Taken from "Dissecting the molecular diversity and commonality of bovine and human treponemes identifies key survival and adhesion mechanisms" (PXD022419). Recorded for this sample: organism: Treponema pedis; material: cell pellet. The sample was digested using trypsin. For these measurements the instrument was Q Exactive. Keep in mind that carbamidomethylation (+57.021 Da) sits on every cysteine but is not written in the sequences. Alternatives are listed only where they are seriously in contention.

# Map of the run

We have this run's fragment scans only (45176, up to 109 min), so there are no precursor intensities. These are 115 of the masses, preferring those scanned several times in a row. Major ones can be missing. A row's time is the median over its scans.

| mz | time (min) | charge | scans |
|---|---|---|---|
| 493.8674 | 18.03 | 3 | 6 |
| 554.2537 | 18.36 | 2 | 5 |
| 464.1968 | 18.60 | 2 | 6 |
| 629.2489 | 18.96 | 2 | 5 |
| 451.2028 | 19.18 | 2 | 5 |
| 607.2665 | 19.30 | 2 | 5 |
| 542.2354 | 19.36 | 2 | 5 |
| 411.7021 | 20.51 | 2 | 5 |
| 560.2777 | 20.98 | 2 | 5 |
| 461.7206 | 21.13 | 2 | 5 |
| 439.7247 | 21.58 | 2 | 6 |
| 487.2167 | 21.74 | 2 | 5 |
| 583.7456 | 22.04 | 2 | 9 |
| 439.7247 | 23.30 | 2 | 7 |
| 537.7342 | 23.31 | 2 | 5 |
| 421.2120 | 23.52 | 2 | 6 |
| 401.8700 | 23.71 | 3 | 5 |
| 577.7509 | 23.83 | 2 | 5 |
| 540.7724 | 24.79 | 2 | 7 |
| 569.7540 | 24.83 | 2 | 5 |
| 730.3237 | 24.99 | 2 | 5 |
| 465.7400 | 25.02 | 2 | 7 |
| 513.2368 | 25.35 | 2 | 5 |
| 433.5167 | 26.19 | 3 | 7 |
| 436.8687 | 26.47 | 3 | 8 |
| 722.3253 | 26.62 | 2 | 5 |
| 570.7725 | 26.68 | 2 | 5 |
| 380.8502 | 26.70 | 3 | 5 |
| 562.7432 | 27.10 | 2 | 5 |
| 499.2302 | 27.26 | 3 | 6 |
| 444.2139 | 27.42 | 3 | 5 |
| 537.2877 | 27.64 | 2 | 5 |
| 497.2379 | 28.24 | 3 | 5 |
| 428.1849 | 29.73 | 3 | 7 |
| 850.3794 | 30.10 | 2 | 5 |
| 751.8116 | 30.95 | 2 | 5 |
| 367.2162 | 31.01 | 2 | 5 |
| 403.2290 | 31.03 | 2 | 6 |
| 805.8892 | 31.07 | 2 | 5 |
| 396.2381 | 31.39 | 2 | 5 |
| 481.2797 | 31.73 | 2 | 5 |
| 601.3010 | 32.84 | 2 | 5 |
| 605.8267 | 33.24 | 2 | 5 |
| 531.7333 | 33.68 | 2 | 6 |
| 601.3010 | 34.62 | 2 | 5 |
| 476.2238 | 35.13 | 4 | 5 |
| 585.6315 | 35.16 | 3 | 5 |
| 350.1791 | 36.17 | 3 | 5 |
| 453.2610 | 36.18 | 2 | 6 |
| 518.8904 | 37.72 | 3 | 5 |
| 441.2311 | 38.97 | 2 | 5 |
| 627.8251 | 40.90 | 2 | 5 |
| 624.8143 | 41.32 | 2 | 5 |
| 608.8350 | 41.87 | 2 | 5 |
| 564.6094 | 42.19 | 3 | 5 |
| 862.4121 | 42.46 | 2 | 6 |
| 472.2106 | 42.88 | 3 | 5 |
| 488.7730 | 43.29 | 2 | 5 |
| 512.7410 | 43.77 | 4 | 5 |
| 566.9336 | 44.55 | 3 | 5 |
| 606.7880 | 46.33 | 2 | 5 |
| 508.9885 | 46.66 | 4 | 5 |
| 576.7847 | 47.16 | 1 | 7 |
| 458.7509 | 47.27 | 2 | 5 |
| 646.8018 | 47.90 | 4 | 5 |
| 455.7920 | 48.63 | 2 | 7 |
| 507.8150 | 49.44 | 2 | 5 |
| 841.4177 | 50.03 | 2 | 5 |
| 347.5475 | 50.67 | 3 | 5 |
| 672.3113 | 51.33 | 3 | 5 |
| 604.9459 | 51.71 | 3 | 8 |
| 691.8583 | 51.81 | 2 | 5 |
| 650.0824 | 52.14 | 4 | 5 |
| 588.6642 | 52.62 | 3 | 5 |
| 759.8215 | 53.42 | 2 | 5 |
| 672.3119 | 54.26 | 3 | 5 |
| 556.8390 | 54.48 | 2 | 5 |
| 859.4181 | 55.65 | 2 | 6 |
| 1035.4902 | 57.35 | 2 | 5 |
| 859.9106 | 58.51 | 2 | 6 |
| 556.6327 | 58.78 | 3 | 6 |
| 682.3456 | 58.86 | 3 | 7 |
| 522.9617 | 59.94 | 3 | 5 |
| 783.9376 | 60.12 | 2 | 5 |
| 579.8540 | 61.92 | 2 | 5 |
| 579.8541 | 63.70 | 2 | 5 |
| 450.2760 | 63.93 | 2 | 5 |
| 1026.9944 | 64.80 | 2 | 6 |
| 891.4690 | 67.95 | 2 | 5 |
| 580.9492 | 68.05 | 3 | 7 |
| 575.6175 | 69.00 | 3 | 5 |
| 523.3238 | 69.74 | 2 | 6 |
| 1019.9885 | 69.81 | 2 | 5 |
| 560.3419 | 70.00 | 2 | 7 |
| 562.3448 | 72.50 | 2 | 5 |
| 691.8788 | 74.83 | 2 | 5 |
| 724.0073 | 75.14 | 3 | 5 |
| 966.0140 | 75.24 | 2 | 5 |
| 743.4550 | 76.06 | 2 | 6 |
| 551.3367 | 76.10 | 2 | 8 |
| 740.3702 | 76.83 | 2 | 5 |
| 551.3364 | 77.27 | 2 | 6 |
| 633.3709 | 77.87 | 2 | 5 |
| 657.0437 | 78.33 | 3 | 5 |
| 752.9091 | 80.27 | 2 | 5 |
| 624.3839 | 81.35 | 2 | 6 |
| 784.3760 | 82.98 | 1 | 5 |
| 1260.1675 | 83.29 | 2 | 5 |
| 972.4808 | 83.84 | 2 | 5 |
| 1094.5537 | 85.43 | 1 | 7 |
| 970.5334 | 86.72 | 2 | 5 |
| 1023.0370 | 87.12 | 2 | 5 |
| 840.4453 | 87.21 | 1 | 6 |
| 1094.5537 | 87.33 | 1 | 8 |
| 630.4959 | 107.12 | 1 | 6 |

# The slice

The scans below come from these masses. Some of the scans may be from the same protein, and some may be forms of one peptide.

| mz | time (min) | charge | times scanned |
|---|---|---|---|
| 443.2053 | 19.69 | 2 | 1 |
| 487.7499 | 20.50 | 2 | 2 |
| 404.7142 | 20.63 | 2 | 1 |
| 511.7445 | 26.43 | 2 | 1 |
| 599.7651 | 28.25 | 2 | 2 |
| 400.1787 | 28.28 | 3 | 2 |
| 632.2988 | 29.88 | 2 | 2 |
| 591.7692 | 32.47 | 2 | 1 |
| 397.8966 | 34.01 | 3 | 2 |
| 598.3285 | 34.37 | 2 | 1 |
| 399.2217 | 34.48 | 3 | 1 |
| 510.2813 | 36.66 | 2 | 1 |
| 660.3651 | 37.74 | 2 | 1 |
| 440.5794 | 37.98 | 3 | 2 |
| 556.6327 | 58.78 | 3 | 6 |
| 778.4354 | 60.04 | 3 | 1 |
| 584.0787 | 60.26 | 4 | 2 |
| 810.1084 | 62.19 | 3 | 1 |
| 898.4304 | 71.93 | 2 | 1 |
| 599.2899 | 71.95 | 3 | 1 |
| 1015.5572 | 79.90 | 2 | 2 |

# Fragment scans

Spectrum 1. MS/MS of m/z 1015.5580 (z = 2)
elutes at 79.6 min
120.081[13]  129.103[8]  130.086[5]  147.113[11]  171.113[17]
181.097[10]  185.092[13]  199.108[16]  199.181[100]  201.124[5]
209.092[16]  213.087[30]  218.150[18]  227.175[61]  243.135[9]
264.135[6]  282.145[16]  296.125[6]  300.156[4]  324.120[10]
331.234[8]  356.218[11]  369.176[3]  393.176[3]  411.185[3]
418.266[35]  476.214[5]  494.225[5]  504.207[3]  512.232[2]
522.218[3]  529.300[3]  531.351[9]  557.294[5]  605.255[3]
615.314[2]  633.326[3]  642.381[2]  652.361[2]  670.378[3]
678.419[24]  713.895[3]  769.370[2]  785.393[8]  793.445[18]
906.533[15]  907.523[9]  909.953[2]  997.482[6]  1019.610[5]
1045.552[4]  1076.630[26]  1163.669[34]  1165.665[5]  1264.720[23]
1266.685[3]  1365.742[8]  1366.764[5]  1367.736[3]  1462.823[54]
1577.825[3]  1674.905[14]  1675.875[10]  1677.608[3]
Likeliest peptide: LIEPDPTTSGLLDFISLAK, confident, 99%
Protein: Pyruvate, phosphate dikinase (TPE_0041, S6A7R4, Treponema pedis)
Peak identities: [(120.081, "immonium F"), (129.103, "y1-H2O"), (130.086, "y1-NH3"), (147.113, "y1"), (171.113, "internal GL"), (181.097, "internal PT-H2O"), (185.092, "internal PD-CO"), (199.108, "internal PT"), (199.181, "a2"), (201.124, "y2-NH3"), (213.087, "internal PD"), (218.150, "y2"), (227.175, "b2"), (243.135, "internal IE"), (282.145, "internal PTT-H2O"), (300.156, "internal PTT"), (331.234, "y3"), (356.218, "b3"), (411.185, "internal PDPT"), (418.266, "y4"), (512.232, "internal PDPTT"), (531.351, "y5"), (557.294, "internal PTTSGL"), (678.419, "y6"), (793.445, "y7"), (906.533, "y8"), (1019.610, "y9"), (1076.630, "y10"), (1163.669, "y11"), (1264.720, "y12"), (1462.823, "y14"), (1674.905, "y16")]

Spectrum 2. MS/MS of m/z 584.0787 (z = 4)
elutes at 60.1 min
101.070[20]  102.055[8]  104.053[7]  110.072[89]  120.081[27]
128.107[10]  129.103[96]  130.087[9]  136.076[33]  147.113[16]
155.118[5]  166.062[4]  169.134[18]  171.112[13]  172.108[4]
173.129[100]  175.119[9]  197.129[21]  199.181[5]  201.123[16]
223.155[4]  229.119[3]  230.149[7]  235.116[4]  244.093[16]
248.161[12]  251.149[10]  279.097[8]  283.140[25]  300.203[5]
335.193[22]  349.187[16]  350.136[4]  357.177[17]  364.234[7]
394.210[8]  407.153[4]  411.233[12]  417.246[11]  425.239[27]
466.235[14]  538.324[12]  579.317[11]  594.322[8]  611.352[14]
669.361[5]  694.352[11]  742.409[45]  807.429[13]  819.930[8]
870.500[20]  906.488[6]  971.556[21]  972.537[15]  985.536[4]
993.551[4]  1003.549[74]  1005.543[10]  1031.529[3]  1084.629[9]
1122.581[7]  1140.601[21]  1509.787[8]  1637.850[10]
Likeliest peptide: TVKPGQLNEILHPVIDIMSTK, confident, 99%
Protein: Pyruvate, phosphate dikinase (TPE_0041, S6A7R4, Treponema pedis)
Peak identities: [(101.070, "immonium Q"), (102.055, "immonium E"), (104.053, "immonium M"), (110.072, "immonium H"), (129.103, "y1-H2O"), (130.087, "y1-NH3"), (147.113, "y1"), (169.134, "internal PV-CO"), (173.129, "a2"), (197.129, "internal PV"), (201.123, "b2"), (223.155, "internal LH-CO"), (229.119, "internal ID"), (230.149, "y2-H2O"), (244.093, "internal NE"), (248.161, "y2"), (251.149, "internal LH"), (283.140, "internal PGQ"), (335.193, "y3"), (357.177, "internal LNE"), (364.234, "internal ILH"), (411.233, "b8-NH3++"), (425.239, "internal PVID"), (466.235, "y4"), (538.324, "internal PVIDI"), (579.317, "y5"), (594.322, "b6-NH3"), (611.352, "b6"), (669.361, "internal PVIDIM"), (694.352, "y6"), (807.429, "y7"), (985.536, "y9-H2O"), (1003.549, "y9"), (1140.601, "y10")]

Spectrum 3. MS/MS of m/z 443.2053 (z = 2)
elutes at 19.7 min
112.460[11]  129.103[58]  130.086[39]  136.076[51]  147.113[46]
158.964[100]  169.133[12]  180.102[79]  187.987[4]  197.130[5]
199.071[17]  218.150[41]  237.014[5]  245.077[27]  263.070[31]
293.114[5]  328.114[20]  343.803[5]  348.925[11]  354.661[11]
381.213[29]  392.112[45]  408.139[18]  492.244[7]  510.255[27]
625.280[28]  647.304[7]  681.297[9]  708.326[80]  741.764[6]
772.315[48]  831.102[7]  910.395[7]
Likeliest peptide: IM[Oxidation]DEYAK, confident, 99%
Protein: Pyruvate, phosphate dikinase (TPE_0041, S6A7R4, Treponema pedis)
Peak identities: [(129.103, "y1-H2O"), (130.086, "y1-NH3"), (136.076, "immonium Y"), (147.113, "y1"), (197.130, "b2-CH4SO"), (218.150, "y2"), (381.213, "y3"), (392.112, "internal M[Oxidation]DE"), (408.139, "internal DEY"), (492.244, "y4-H2O"), (510.255, "y4"), (625.280, "y5"), (772.315, "y6")]

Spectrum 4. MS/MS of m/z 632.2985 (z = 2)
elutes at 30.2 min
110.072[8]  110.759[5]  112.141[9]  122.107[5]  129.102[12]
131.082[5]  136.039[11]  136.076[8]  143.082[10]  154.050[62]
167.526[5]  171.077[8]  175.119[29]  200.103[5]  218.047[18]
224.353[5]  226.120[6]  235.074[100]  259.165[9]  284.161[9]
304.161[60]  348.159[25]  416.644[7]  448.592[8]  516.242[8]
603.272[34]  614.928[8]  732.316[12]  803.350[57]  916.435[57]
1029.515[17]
Likeliest peptide: SM[Oxidation]ILAESPDER, confident, 99%
Protein: Pyruvate, phosphate dikinase (TPE_0041, S6A7R4, Treponema pedis)
Peak identities: [(171.077, "b2-CH4SO"), (175.119, "y1"), (235.074, "b2"), (284.161, "b3-CH4SO"), (304.161, "y2"), (348.159, "b3"), (516.242, "y4"), (603.272, "y5"), (732.316, "y6"), (803.350, "y7"), (916.435, "y8"), (1029.515, "y9")]

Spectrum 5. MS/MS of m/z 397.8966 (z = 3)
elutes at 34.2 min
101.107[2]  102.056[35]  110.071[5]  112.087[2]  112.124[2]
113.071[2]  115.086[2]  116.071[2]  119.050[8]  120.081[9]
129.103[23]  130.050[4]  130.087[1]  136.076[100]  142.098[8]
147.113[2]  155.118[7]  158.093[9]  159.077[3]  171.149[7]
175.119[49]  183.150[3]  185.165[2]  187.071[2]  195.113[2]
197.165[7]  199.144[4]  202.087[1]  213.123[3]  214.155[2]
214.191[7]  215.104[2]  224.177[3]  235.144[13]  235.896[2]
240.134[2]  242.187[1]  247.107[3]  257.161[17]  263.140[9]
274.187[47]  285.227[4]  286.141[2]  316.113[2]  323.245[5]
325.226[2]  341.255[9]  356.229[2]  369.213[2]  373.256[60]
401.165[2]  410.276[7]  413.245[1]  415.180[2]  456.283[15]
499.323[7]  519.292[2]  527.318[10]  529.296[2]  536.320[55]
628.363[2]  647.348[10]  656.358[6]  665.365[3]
Likeliest peptide: KIVDAEYVVR, confident, 99%
Protein: Pyruvate, phosphate dikinase (TPE_0041, S6A7R4, Treponema pedis)
Peak identities: [(101.107, "a1"), (102.056, "immonium E"), (112.087, "immonium R-NH3"), (136.076, "immonium Y"), (158.093, "y1-NH3"), (159.077, "internal DA-CO"), (171.149, "internal VV-CO"), (175.119, "y1"), (187.071, "internal DA"), (199.144, "internal VV"), (214.191, "a2"), (215.104, "internal VD"), (224.177, "b2-H2O"), (235.144, "internal YV-CO"), (242.187, "b2"), (257.161, "y2-NH3"), (263.140, "internal YV"), (274.187, "y2"), (286.141, "internal VDA"), (316.113, "internal DAE"), (323.245, "b3-H2O"), (341.255, "b3"), (356.229, "y3-NH3"), (373.256, "y3"), (415.180, "internal VDAE"), (456.283, "b4"), (499.323, "a5"), (519.292, "y4-NH3"), (527.318, "b5"), (536.320, "y4"), (628.363, "a6"), (647.348, "y5-H2O"), (656.358, "b6"), (665.365, "y5")]

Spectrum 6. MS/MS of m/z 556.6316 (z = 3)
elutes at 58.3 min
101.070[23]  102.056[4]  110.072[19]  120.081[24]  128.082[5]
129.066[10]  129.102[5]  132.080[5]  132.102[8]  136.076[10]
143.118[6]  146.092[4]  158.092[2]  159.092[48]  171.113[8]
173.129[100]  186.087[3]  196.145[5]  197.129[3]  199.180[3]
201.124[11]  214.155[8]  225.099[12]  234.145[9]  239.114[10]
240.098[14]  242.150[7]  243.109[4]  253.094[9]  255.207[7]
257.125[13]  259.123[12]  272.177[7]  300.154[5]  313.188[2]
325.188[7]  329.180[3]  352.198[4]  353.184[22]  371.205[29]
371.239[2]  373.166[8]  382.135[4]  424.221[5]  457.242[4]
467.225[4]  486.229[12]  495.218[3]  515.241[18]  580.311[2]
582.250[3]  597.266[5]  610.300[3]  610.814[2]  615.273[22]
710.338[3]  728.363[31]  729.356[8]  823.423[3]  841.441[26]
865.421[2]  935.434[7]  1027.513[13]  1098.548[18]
Likeliest peptide: SLQQIAWLLEDHSK, confident, 99%
Protein: Pyruvate, phosphate dikinase (TPE_0041, S6A7R4, Treponema pedis)
Peak identities: [(101.070, "immonium Q"), (102.056, "immonium E"), (110.072, "immonium H"), (129.102, "y1-H2O"), (159.092, "immonium W"), (173.129, "a2"), (201.124, "b2"), (214.155, "internal LQ-CO"), (225.099, "internal HS"), (234.145, "y2"), (242.150, "internal LQ"), (253.094, "internal DH"), (257.125, "internal QQ"), (313.188, "internal QIA"), (329.180, "b3"), (371.205, "y3"), (382.135, "internal EDH"), (457.242, "b4"), (486.229, "y4"), (495.218, "internal LEDH"), (597.266, "y5-H2O"), (615.273, "y5"), (710.338, "y6-H2O"), (728.363, "y6"), (823.423, "y7-H2O"), (841.441, "y7"), (1027.513, "y8"), (1098.548, "y9")]

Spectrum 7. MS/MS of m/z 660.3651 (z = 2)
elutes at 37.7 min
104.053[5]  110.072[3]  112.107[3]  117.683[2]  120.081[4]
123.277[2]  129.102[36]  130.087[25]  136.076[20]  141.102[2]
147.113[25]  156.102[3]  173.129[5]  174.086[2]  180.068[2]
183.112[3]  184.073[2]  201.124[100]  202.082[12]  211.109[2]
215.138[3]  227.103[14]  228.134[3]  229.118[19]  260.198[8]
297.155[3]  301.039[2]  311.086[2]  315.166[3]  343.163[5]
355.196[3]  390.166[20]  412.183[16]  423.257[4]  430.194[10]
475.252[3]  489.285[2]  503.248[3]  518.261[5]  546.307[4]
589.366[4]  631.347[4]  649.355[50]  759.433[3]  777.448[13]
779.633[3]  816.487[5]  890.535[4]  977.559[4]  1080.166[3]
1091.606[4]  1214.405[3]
Likeliest peptide: DINSIKPEYLK, confident, 99%
Protein: Pyruvate, phosphate dikinase (TPE_0041, S6A7R4, Treponema pedis)
Peak identities: [(129.102, "y1-H2O"), (130.087, "y1-NH3"), (136.076, "immonium Y"), (147.113, "y1"), (174.086, "internal NS-CO"), (184.073, "internal NS-H2O"), (201.124, "a2"), (202.082, "internal NS"), (211.109, "b2-H2O"), (227.103, "internal PE"), (228.134, "internal IN"), (229.118, "b2"), (260.198, "y2"), (315.166, "a3"), (343.163, "b3"), (355.196, "internal KPE"), (390.166, "internal PEY"), (412.183, "b4-H2O"), (423.257, "y3"), (430.194, "b4"), (489.285, "y8++"), (503.248, "internal PEYL"), (518.261, "internal KPEY"), (546.307, "y9++"), (631.347, "y5-H2O"), (649.355, "y5"), (759.433, "y6-H2O"), (777.448, "y6"), (890.535, "y7"), (977.559, "y8"), (1091.606, "y9")]

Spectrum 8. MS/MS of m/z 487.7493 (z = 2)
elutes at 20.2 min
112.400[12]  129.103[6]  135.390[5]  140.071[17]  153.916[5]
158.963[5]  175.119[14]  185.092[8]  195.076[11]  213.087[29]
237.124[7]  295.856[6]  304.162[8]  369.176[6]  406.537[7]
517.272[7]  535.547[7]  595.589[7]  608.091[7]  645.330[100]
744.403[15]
Likeliest peptide: ETVGANVER, confident, 99%
Protein: Pyruvate, phosphate dikinase (TPE_0041, S6A7R4, Treponema pedis)
Peak identities: [(175.119, "y1"), (213.087, "b2-H2O"), (304.162, "y2"), (369.176, "b4-H2O"), (517.272, "y4"), (645.330, "y6"), (744.403, "y7")]

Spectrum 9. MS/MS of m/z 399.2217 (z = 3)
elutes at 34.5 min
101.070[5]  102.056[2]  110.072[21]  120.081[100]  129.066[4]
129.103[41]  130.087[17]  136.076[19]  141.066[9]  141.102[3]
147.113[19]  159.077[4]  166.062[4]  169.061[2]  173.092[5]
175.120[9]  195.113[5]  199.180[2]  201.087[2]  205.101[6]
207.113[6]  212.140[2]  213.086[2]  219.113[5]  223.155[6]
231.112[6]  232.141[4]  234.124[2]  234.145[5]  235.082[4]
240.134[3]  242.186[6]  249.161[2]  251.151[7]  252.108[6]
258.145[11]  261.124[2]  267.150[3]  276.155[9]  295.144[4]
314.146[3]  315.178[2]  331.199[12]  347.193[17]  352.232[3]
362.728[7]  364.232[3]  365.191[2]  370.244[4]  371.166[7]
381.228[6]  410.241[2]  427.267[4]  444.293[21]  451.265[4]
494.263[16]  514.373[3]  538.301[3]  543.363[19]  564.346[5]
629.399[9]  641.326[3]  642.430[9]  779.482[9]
Likeliest peptide: KLQGQFFAEK, confident, 99%
Protein: Pyruvate, phosphate dikinase (TPE_0041, S6A7R4, Treponema pedis)
Peak identities: [(101.070, "immonium Q"), (102.056, "immonium E"), (120.081, "immonium F"), (129.103, "y1-H2O"), (130.087, "y1-NH3"), (147.113, "y1"), (242.186, "b2"), (258.145, "y2-H2O"), (276.155, "y2"), (314.146, "internal QGQ"), (347.193, "y3"), (352.232, "b3-H2O"), (370.244, "b3"), (410.241, "b4-NH3"), (427.267, "b4"), (494.263, "y4"), (538.301, "b5-NH3"), (641.326, "y5")]

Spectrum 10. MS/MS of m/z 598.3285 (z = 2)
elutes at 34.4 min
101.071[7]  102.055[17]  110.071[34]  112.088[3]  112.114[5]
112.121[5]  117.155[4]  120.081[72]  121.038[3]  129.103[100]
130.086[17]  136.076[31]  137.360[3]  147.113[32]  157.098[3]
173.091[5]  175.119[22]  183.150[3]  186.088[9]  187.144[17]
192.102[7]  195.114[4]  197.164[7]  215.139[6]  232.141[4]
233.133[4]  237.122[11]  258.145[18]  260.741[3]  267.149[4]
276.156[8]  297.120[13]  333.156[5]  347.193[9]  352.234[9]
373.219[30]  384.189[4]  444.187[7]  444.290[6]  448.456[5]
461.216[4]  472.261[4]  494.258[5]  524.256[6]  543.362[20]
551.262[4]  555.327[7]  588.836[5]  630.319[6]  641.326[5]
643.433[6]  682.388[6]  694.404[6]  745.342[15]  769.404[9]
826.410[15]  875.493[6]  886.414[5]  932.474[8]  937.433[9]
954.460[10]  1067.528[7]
The same neutral mass as scan 9, in a different charge state and at about the same time. Recurring here: scan 9's y1, y2, y3, y4 and y5.
Likeliest peptide: KLQGQFFAEK, confident, 99%
Protein: Pyruvate, phosphate dikinase (TPE_0041, S6A7R4, Treponema pedis)
Peak identities: [(101.071, "immonium Q"), (102.055, "immonium E"), (120.081, "immonium F"), (129.103, "y1-H2O"), (130.086, "y1-NH3"), (147.113, "y1"), (258.145, "y2-H2O"), (276.156, "y2"), (333.156, "internal GQF"), (347.193, "y3"), (352.234, "b3-H2O"), (461.216, "internal QGQF"), (494.258, "y4"), (555.327, "b5"), (641.326, "y5"), (826.410, "y7"), (937.433, "y8-NH3"), (954.460, "y8")]

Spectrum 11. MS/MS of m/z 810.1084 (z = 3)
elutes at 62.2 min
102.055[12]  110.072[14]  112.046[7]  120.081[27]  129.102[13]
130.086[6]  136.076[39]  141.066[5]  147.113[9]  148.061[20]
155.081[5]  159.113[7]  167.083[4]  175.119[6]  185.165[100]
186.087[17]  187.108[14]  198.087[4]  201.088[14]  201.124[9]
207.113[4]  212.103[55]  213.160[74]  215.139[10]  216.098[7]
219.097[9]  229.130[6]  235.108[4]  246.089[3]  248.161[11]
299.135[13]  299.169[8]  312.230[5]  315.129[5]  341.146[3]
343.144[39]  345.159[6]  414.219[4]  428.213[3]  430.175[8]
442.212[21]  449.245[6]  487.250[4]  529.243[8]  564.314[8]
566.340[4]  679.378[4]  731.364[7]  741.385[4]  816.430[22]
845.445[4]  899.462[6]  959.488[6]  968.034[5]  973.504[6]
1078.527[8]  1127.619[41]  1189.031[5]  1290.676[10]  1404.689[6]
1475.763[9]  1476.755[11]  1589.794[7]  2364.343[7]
Likeliest peptide: LVVSPNMVIANYPTLHNFGLTK, fairly confident, 90%
Protein: Pyruvate, phosphate dikinase (TPE_0041, S6A7R4, Treponema pedis)
Peak identities: [(110.072, "immonium H"), (120.081, "immonium F"), (129.102, "y1-H2O"), (130.086, "y1-NH3"), (136.076, "immonium Y"), (147.113, "y1"), (159.113, "internal VS-CO"), (185.165, "a2"), (186.087, "internal AN"), (187.108, "internal VS"), (201.124, "y4-NH3++"), (212.103, "internal PN"), (213.160, "b2"), (215.139, "internal TL"), (246.089, "internal NM"), (248.161, "y2"), (299.135, "internal SPN"), (299.169, "internal IAN"), (312.230, "b3"), (343.144, "internal PNM"), (345.159, "internal NMV"), (430.175, "internal SPNM"), (442.212, "internal PNMV"), (564.314, "y10++"), (679.378, "y6"), (816.430, "y7"), (1127.619, "y10"), (1290.676, "y11"), (1475.763, "y13"), (1476.755, "y13 iso1")]

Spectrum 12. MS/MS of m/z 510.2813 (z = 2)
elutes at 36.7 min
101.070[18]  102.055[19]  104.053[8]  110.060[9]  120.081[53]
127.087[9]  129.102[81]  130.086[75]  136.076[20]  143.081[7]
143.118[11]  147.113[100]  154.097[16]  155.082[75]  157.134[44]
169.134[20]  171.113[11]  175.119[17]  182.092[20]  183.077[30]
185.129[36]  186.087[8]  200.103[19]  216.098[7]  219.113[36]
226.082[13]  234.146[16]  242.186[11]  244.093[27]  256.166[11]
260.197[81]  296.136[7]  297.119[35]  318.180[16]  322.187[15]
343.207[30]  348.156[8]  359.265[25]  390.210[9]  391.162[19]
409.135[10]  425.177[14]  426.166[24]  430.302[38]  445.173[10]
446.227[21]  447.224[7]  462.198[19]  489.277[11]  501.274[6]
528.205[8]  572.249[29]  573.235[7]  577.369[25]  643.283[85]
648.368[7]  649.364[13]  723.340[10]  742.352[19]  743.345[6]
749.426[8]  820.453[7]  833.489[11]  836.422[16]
Likeliest peptide: QANEFAVLK, confident, 99%
Protein: Pyruvate, phosphate dikinase (TPE_0041, S6A7R4, Treponema pedis)
Peak identities: [(101.070, "a1"), (102.055, "immonium E"), (120.081, "immonium F"), (129.102, "y1-H2O"), (130.086, "y1-NH3"), (143.118, "internal AV-CO"), (147.113, "y1"), (171.113, "internal AV"), (182.092, "b2-H2O"), (183.077, "b2-NH3"), (186.087, "internal AN"), (200.103, "b2"), (216.098, "internal NE-CO"), (219.113, "internal FA"), (226.082, "internal NE-H2O"), (242.186, "y2-H2O"), (244.093, "internal NE"), (260.197, "y2"), (296.136, "b3-H2O"), (297.119, "b3-NH3"), (318.180, "internal FAV"), (348.156, "internal EFA"), (359.265, "y3"), (391.162, "internal NEF"), (425.177, "b4-H2O"), (426.166, "b4-NH3"), (430.302, "y4"), (447.224, "internal EFAV"), (462.198, "internal ANEF"), (501.274, "precursor-H2O++"), (572.249, "b5-H2O"), (573.235, "b5-NH3"), (577.369, "y5"), (643.283, "b6-H2O"), (742.352, "b7-H2O"), (820.453, "y7")]

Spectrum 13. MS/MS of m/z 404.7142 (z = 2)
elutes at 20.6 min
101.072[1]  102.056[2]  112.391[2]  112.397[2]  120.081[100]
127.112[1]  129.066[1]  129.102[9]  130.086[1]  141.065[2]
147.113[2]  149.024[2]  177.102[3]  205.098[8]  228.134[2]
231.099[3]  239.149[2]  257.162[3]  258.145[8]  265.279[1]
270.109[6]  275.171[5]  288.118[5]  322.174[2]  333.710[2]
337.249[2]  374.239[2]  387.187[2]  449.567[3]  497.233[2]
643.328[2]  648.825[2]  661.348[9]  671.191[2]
Likeliest peptide: FGTEVQK, confident, 98%
Protein: Pyruvate, phosphate dikinase (TPE_0041, S6A7R4, Treponema pedis)
Peak identities: [(101.072, "immonium Q"), (102.056, "immonium E"), (120.081, "immonium F"), (129.102, "y1-H2O"), (130.086, "y1-NH3"), (147.113, "y1"), (177.102, "a2"), (205.098, "b2"), (228.134, "internal VQ"), (231.099, "internal TE"), (257.162, "y2-H2O"), (258.145, "y2-NH3"), (270.109, "internal GTE-H2O"), (275.171, "y2"), (288.118, "internal GTE"), (322.174, "y6-H2O++"), (374.239, "y3"), (387.187, "internal GTEV"), (661.348, "y6")]

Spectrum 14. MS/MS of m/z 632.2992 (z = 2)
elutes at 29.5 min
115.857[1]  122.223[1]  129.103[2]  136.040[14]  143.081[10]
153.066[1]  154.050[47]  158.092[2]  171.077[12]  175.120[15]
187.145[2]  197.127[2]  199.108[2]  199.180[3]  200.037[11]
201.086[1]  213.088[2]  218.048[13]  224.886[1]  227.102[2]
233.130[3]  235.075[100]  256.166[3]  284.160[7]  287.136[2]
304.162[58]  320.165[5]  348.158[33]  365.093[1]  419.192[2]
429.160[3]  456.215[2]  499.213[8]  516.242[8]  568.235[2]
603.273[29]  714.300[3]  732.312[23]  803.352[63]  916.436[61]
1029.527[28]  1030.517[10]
Same precursor as scan 4. The peaks in common include scan 4's y1, y2, y4, y5, y6, y7, y8 and y9.
Likeliest peptide: SM[Oxidation]ILAESPDER, confident, 99%
Protein: Pyruvate, phosphate dikinase (TPE_0041, S6A7R4, Treponema pedis)
Peak identities: [(158.092, "y1-NH3"), (171.077, "b2-CH4SO"), (175.120, "y1"), (201.086, "internal AE"), (213.088, "internal PD"), (235.075, "b2"), (284.160, "b3-CH4SO"), (287.136, "y2-NH3"), (304.162, "y2"), (320.165, "a3"), (348.158, "b3"), (419.192, "y3"), (429.160, "internal ESPD"), (499.213, "y4-NH3"), (516.242, "y4"), (603.273, "y5"), (714.300, "y6-H2O"), (732.312, "y6"), (803.352, "y7"), (916.436, "y8"), (1029.527, "y9")]

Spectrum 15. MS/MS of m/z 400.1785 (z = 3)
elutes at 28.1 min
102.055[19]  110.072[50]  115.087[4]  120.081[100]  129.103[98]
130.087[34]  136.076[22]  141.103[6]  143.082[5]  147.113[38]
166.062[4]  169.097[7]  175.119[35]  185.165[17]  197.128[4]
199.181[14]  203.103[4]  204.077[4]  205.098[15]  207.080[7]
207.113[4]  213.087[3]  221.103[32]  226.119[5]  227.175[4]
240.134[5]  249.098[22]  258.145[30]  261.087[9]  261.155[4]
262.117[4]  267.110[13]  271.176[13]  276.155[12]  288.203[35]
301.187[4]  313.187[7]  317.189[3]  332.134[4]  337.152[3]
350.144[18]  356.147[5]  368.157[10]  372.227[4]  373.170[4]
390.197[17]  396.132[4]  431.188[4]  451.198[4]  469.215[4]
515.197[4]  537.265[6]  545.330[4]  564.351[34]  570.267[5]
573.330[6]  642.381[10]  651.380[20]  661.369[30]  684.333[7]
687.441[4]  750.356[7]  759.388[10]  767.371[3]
Likeliest peptide: TEHM[Oxidation]FFNEK, confident, 99%
Protein: Pyruvate, phosphate dikinase (TPE_0041, S6A7R4, Treponema pedis)
Peak identities: [(102.055, "immonium E"), (110.072, "immonium H"), (120.081, "immonium F"), (129.103, "y1-H2O"), (130.087, "y1-NH3"), (147.113, "y1"), (203.103, "a2"), (213.087, "b2-H2O"), (249.098, "b4-H2O++"), (258.145, "y2-H2O"), (276.155, "y2"), (350.144, "b3-H2O"), (368.157, "b3"), (373.170, "y3-NH3"), (390.197, "y3"), (515.197, "b4"), (537.265, "y4"), (684.333, "y5"), (767.371, "y6-CH4SO")]

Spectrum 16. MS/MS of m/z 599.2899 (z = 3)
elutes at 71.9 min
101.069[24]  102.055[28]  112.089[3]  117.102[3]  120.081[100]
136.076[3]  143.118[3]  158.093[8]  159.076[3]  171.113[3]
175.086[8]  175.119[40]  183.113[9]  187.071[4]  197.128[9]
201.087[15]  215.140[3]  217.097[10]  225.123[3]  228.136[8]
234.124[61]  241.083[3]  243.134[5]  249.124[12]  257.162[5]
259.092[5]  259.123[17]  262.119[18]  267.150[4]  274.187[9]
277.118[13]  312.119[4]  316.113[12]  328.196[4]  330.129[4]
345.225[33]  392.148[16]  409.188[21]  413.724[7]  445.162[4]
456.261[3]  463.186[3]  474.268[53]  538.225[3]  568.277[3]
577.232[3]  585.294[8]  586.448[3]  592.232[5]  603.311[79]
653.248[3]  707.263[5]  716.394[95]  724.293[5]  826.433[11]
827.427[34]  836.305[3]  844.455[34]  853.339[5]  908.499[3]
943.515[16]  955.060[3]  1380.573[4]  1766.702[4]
Likeliest peptide: NFFEN[Deamidated]AEVQLEEAVR, confident, 98%
Protein: Pyruvate, phosphate dikinase (TPE_0041, S6A7R4, Treponema pedis)
Peak identities: [(102.055, "immonium E"), (120.081, "immonium F"), (143.118, "internal AV-CO"), (158.093, "y1-NH3"), (159.076, "internal N[Deamidated]A-CO"), (171.113, "internal AV"), (175.119, "y1"), (187.071, "internal N[Deamidated]A"), (201.087, "internal AE"), (215.140, "internal LE-CO"), (225.123, "internal LE-H2O"), (228.136, "internal VQ"), (234.124, "a2"), (241.083, "internal EE-H2O"), (243.134, "internal LE"), (249.124, "internal FE-CO"), (257.162, "y2-NH3"), (259.092, "internal EE"), (262.119, "b2"), (274.187, "y2"), (277.118, "internal FE"), (312.119, "internal EEA-H2O"), (316.113, "internal EN[Deamidated]A"), (328.196, "y3-NH3"), (330.129, "internal EEA"), (345.225, "y3"), (392.148, "internal FEN[Deamidated]"), (409.188, "b3"), (413.724, "y7-H2O++"), (456.261, "y4-H2O"), (463.186, "internal FEN[Deamidated]A"), (474.268, "y4"), (538.225, "b4"), (585.294, "y5-H2O"), (603.311, "y5"), (707.263, "b6-NH3"), (716.394, "y6"), (724.293, "b6"), (826.433, "y7-H2O"), (827.427, "y7-NH3"), (836.305, "b7-NH3"), (844.455, "y7"), (853.339, "b7"), (943.515, "y8")]

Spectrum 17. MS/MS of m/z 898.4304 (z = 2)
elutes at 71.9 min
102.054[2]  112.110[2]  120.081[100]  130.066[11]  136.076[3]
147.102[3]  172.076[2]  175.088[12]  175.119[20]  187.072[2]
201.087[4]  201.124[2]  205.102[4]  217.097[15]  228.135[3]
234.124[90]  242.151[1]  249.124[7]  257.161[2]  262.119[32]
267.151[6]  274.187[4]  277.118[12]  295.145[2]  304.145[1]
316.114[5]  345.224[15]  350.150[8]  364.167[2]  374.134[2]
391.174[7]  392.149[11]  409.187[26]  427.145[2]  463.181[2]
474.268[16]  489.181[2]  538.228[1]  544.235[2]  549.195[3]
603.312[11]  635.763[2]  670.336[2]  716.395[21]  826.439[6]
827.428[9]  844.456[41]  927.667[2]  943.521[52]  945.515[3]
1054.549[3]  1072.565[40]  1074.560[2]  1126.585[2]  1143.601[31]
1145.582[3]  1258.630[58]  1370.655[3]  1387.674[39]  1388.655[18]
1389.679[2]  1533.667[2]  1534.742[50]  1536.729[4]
The same neutral mass as scan 16, in a different charge state and at about the same time. Recurring here: scan 16's y1, y2, y3, y4, y5, y6, y7 and y8.
Likeliest peptide: NFFEN[Deamidated]AEVQLEEAVR, confident, 99%
Protein: Pyruvate, phosphate dikinase (TPE_0041, S6A7R4, Treponema pedis)
Peak identities: [(102.054, "immonium E"), (120.081, "immonium F"), (175.119, "y1"), (187.072, "internal N[Deamidated]A"), (201.087, "internal AE"), (228.135, "internal VQ"), (234.124, "a2"), (242.151, "internal QL"), (249.124, "internal FE-CO"), (257.161, "y2-NH3"), (262.119, "b2"), (267.151, "internal FF-CO"), (274.187, "y2"), (277.118, "internal FE"), (295.145, "internal FF"), (316.114, "internal EN[Deamidated]A"), (345.224, "y3"), (374.134, "internal FEN[Deamidated]-H2O"), (391.174, "b3-H2O"), (392.149, "internal FEN[Deamidated]"), (409.187, "b3"), (463.181, "internal FEN[Deamidated]A"), (474.268, "y4"), (538.228, "b4"), (603.312, "y5"), (716.395, "y6"), (826.439, "y7-H2O"), (827.428, "y7-NH3"), (844.456, "y7"), (943.521, "y8"), (1054.549, "y9-H2O"), (1072.565, "y9"), (1126.585, "y10-NH3"), (1143.601, "y10"), (1258.630, "y11"), (1370.655, "y12-NH3"), (1387.674, "y12"), (1534.742, "y13")]

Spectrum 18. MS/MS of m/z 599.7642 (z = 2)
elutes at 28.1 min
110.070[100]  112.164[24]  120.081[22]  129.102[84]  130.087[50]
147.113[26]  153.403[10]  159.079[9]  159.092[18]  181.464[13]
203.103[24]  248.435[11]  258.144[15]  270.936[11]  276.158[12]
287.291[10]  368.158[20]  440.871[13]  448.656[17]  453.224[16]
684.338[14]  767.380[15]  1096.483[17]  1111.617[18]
Same neutral mass as scan 15, in a different charge state and at about the same time. Recurring here: scan 15's b3, y1, y2 and y5.
Likeliest peptide: TEHM[Oxidation]FFNEK, confident, 99%
Protein: Pyruvate, phosphate dikinase (TPE_0041, S6A7R4, Treponema pedis)
Peak identities: [(110.070, "immonium H"), (120.081, "immonium F"), (129.102, "y1-H2O"), (130.087, "y1-NH3"), (147.113, "y1"), (203.103, "a2"), (258.144, "y2-H2O"), (276.158, "y2"), (368.158, "b3"), (684.338, "y5")]

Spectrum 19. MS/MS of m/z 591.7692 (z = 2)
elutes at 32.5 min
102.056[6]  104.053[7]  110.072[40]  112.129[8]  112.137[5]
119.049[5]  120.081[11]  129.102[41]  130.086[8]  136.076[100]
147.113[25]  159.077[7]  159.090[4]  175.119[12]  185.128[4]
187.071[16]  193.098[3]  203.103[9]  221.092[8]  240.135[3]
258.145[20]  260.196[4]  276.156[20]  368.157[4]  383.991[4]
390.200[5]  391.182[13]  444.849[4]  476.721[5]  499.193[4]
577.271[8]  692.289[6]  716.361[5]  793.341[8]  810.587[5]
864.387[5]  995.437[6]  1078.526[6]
Compared with scan 15, the neutral mass is about 15.99 Da lighter. Shared peaks include that scan's b3, y1, y2 and y3.
Likeliest peptide: TEHMFFNEK, confident, 99%
Protein: Pyruvate, phosphate dikinase (TPE_0041, S6A7R4, Treponema pedis)
Peak identities: [(102.056, "immonium E"), (104.053, "immonium M"), (110.072, "immonium H"), (120.081, "immonium F"), (129.102, "y1-H2O"), (130.086, "y1-NH3"), (147.113, "y1"), (203.103, "a2"), (258.145, "y2-H2O"), (276.156, "y2"), (368.157, "b3"), (390.200, "y3"), (476.721, "y7++"), (499.193, "b4"), (793.341, "b6")]

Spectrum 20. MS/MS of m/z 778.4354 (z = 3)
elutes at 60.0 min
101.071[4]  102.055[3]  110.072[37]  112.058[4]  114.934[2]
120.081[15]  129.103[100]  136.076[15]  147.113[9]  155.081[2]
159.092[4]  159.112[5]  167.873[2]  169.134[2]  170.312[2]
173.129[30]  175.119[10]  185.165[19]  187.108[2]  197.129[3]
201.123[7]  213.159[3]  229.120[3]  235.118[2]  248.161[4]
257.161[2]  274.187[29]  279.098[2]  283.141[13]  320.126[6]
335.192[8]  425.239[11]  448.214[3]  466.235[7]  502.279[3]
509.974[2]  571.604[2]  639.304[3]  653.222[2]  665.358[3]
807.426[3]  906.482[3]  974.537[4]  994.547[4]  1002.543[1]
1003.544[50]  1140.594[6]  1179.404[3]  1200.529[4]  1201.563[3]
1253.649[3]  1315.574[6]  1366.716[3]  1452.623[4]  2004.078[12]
The same neutral mass as scan 2, at another charge and at about the same time. Shared peaks include scan 2's b2, y1, y2, y3, y4, y7, y9 and y10.
Likeliest peptide: TVKPGQLNEILHPVIDIMSTK, fairly confident, 90%
Protein: Pyruvate, phosphate dikinase (TPE_0041, S6A7R4, Treponema pedis)
Peak identities: [(101.071, "immonium Q"), (102.055, "immonium E"), (110.072, "immonium H"), (129.103, "y1-H2O"), (147.113, "y1"), (159.092, "y3-H2O++"), (173.129, "a2"), (201.123, "b2"), (248.161, "y2"), (283.141, "internal PGQ"), (320.126, "internal MST"), (335.192, "y3"), (425.239, "internal PVID"), (466.235, "y4"), (502.279, "y9++"), (807.426, "y7"), (1003.544, "y9"), (1140.594, "y10")]

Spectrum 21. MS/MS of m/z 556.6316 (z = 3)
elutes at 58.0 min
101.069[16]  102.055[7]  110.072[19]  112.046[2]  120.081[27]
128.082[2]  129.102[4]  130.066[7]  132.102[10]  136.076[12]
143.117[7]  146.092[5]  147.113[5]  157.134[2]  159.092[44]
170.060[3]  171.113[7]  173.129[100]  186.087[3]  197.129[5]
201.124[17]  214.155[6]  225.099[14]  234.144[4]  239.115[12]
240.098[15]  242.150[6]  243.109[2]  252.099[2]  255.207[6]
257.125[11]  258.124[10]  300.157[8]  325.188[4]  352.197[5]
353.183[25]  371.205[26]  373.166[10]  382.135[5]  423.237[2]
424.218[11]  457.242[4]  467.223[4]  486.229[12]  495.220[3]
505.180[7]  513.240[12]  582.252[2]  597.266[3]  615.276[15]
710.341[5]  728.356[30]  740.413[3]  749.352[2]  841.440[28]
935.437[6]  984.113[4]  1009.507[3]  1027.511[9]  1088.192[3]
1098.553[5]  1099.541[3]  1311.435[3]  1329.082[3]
Same precursor as scan 6 and at about the same time. The peaks in common include that scan's y2, y3, y4, y5, y6, y7, y8 and y9.
Likeliest peptide: SLQQIAWLLEDHSK, confident, 99%
Protein: Pyruvate, phosphate dikinase (TPE_0041, S6A7R4, Treponema pedis)
Peak identities: [(102.055, "immonium E"), (110.072, "immonium H"), (129.102, "y1-H2O"), (147.113, "y1"), (159.092, "immonium W"), (173.129, "a2"), (201.124, "b2"), (214.155, "internal LQ-CO"), (225.099, "internal HS"), (234.144, "y2"), (242.150, "internal LQ"), (257.125, "internal QQ"), (258.124, "internal AW"), (371.205, "y3"), (382.135, "internal EDH"), (457.242, "b4"), (486.229, "y4"), (495.220, "internal LEDH"), (597.266, "y5-H2O"), (615.276, "y5"), (710.341, "y6-H2O"), (728.356, "y6"), (841.440, "y7"), (1009.507, "y8-H2O"), (1027.511, "y8"), (1098.553, "y9")]

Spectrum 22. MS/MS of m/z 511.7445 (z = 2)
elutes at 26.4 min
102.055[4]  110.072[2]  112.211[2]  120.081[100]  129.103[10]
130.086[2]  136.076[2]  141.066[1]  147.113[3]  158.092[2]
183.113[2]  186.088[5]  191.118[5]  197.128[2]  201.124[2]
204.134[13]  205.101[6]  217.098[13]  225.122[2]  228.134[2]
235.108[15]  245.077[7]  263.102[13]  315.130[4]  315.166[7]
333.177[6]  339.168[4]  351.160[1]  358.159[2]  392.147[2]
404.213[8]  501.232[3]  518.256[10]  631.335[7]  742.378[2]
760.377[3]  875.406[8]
Likeliest peptide: FDEINAEGK, confident, 99%
Protein: Pyruvate, phosphate dikinase (TPE_0041, S6A7R4, Treponema pedis)
Peak identities: [(102.055, "immonium E"), (120.081, "immonium F"), (129.103, "y1-H2O"), (130.086, "y1-NH3"), (147.113, "y1"), (158.092, "internal NA-CO"), (186.088, "internal NA"), (204.134, "y2"), (228.134, "internal IN"), (235.108, "a2"), (245.077, "internal DE"), (263.102, "b2"), (315.130, "internal NAE"), (315.166, "y3-H2O"), (333.177, "y3"), (358.159, "internal DEI"), (392.147, "b3"), (404.213, "y4"), (501.232, "y5-NH3"), (518.256, "y5"), (631.335, "y6"), (742.378, "y7-H2O"), (760.377, "y7"), (875.406, "y8")]

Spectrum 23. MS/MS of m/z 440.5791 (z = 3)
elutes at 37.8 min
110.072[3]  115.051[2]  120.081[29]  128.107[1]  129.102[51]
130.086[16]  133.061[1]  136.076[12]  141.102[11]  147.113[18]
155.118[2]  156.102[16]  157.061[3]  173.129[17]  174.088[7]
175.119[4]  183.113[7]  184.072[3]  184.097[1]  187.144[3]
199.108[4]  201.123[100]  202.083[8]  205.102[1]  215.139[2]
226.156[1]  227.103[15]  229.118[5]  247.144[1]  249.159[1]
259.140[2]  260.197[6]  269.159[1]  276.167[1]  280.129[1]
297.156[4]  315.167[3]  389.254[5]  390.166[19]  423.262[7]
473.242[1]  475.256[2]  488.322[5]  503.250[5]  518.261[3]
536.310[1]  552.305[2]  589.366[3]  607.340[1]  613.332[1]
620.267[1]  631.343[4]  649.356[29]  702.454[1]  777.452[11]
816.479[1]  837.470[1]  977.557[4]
The same neutral mass as scan 7, in a different charge state and at about the same time. Shared peaks include that scan's b2, y1, y2, y3, y5 and y6.
Likeliest peptide: DINSIKPEYLK, confident, 99%
Protein: Pyruvate, phosphate dikinase (TPE_0041, S6A7R4, Treponema pedis)
Peak identities: [(129.102, "y1-H2O"), (130.086, "y1-NH3"), (136.076, "immonium Y"), (147.113, "y1"), (174.088, "internal NS-CO"), (184.072, "internal NS-H2O"), (199.108, "internal PE-CO"), (201.123, "a2"), (202.083, "internal NS"), (226.156, "internal KP"), (227.103, "internal PE"), (229.118, "b2"), (260.197, "y2"), (315.167, "a3"), (390.166, "internal PEY"), (423.262, "y3"), (503.250, "internal PEYL"), (518.261, "internal KPEY"), (552.305, "y4"), (631.343, "y5-H2O"), (649.356, "y5"), (777.452, "y6")]
Apparently also in the isolation window: FDDKNITVLTR, 3+, precursor 441.24. Ions: y1 175.119, y2 276.167, y3 389.254, y4 488.322, y5 589.366, b5 620.267, y6 702.454

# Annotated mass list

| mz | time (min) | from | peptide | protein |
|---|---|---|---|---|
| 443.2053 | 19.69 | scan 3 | IM[Oxidation]DEYAK | Pyruvate, phosphate dikinase (S6A7R4) |
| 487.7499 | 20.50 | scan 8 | ETVGANVER | Pyruvate, phosphate dikinase (S6A7R4) |
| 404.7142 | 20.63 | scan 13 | FGTEVQK | Pyruvate, phosphate dikinase (S6A7R4) |
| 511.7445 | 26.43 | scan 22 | FDEINAEGK | Pyruvate, phosphate dikinase (S6A7R4) |
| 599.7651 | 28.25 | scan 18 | TEHM[Oxidation]FFNEK | Pyruvate, phosphate dikinase (S6A7R4) |
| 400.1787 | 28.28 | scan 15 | TEHM[Oxidation]FFNEK | Pyruvate, phosphate dikinase (S6A7R4) |
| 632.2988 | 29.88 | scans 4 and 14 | SM[Oxidation]ILAESPDER | Pyruvate, phosphate dikinase (S6A7R4) |
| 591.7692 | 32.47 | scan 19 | TEHMFFNEK | Pyruvate, phosphate dikinase (S6A7R4) |
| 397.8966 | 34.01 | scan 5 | KIVDAEYVVR | Pyruvate, phosphate dikinase (S6A7R4) |
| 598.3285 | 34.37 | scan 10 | KLQGQFFAEK | Pyruvate, phosphate dikinase (S6A7R4) |
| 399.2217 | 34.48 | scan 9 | KLQGQFFAEK | Pyruvate, phosphate dikinase (S6A7R4) |
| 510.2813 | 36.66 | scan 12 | QANEFAVLK | Pyruvate, phosphate dikinase (S6A7R4) |
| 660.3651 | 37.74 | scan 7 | DINSIKPEYLK | Pyruvate, phosphate dikinase (S6A7R4) |
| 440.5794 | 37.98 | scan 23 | DINSIKPEYLK | Pyruvate, phosphate dikinase (S6A7R4) |
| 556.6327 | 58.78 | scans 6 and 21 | SLQQIAWLLEDHSK | Pyruvate, phosphate dikinase (S6A7R4) |
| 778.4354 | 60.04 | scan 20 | TVKPGQLNEILHPVIDIMSTK | Pyruvate, phosphate dikinase (S6A7R4) |
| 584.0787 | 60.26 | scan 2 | TVKPGQLNEILHPVIDIMSTK | Pyruvate, phosphate dikinase (S6A7R4) |
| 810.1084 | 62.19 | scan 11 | LVVSPNMVIANYPTLHNFGLTK | Pyruvate, phosphate dikinase (S6A7R4) |
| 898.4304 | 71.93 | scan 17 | NFFEN[Deamidated]AEVQLEEAVR | Pyruvate, phosphate dikinase (S6A7R4) |
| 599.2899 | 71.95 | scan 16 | NFFEN[Deamidated]AEVQLEEAVR | Pyruvate, phosphate dikinase (S6A7R4) |
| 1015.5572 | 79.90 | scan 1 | LIEPDPTTSGLLDFISLAK | Pyruvate, phosphate dikinase (S6A7R4) |

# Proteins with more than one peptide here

- Scans 1, 2, 3, 4, 5, 6, 7, 8, 9, 10, 11, 12, 13, 14, 15, 16, 17, 18, 19, 20, 21, 22 and 23: 15 peptides of Pyruvate, phosphate dikinase (TPE_0041, S6A7R4, Treponema pedis). These scans cover residues 14-22, 31-39, 72-78, 91-112, 181-187, 192-206, 254-297, 338-368, 499-517, 551-559 and 566-576 of its 976 residues.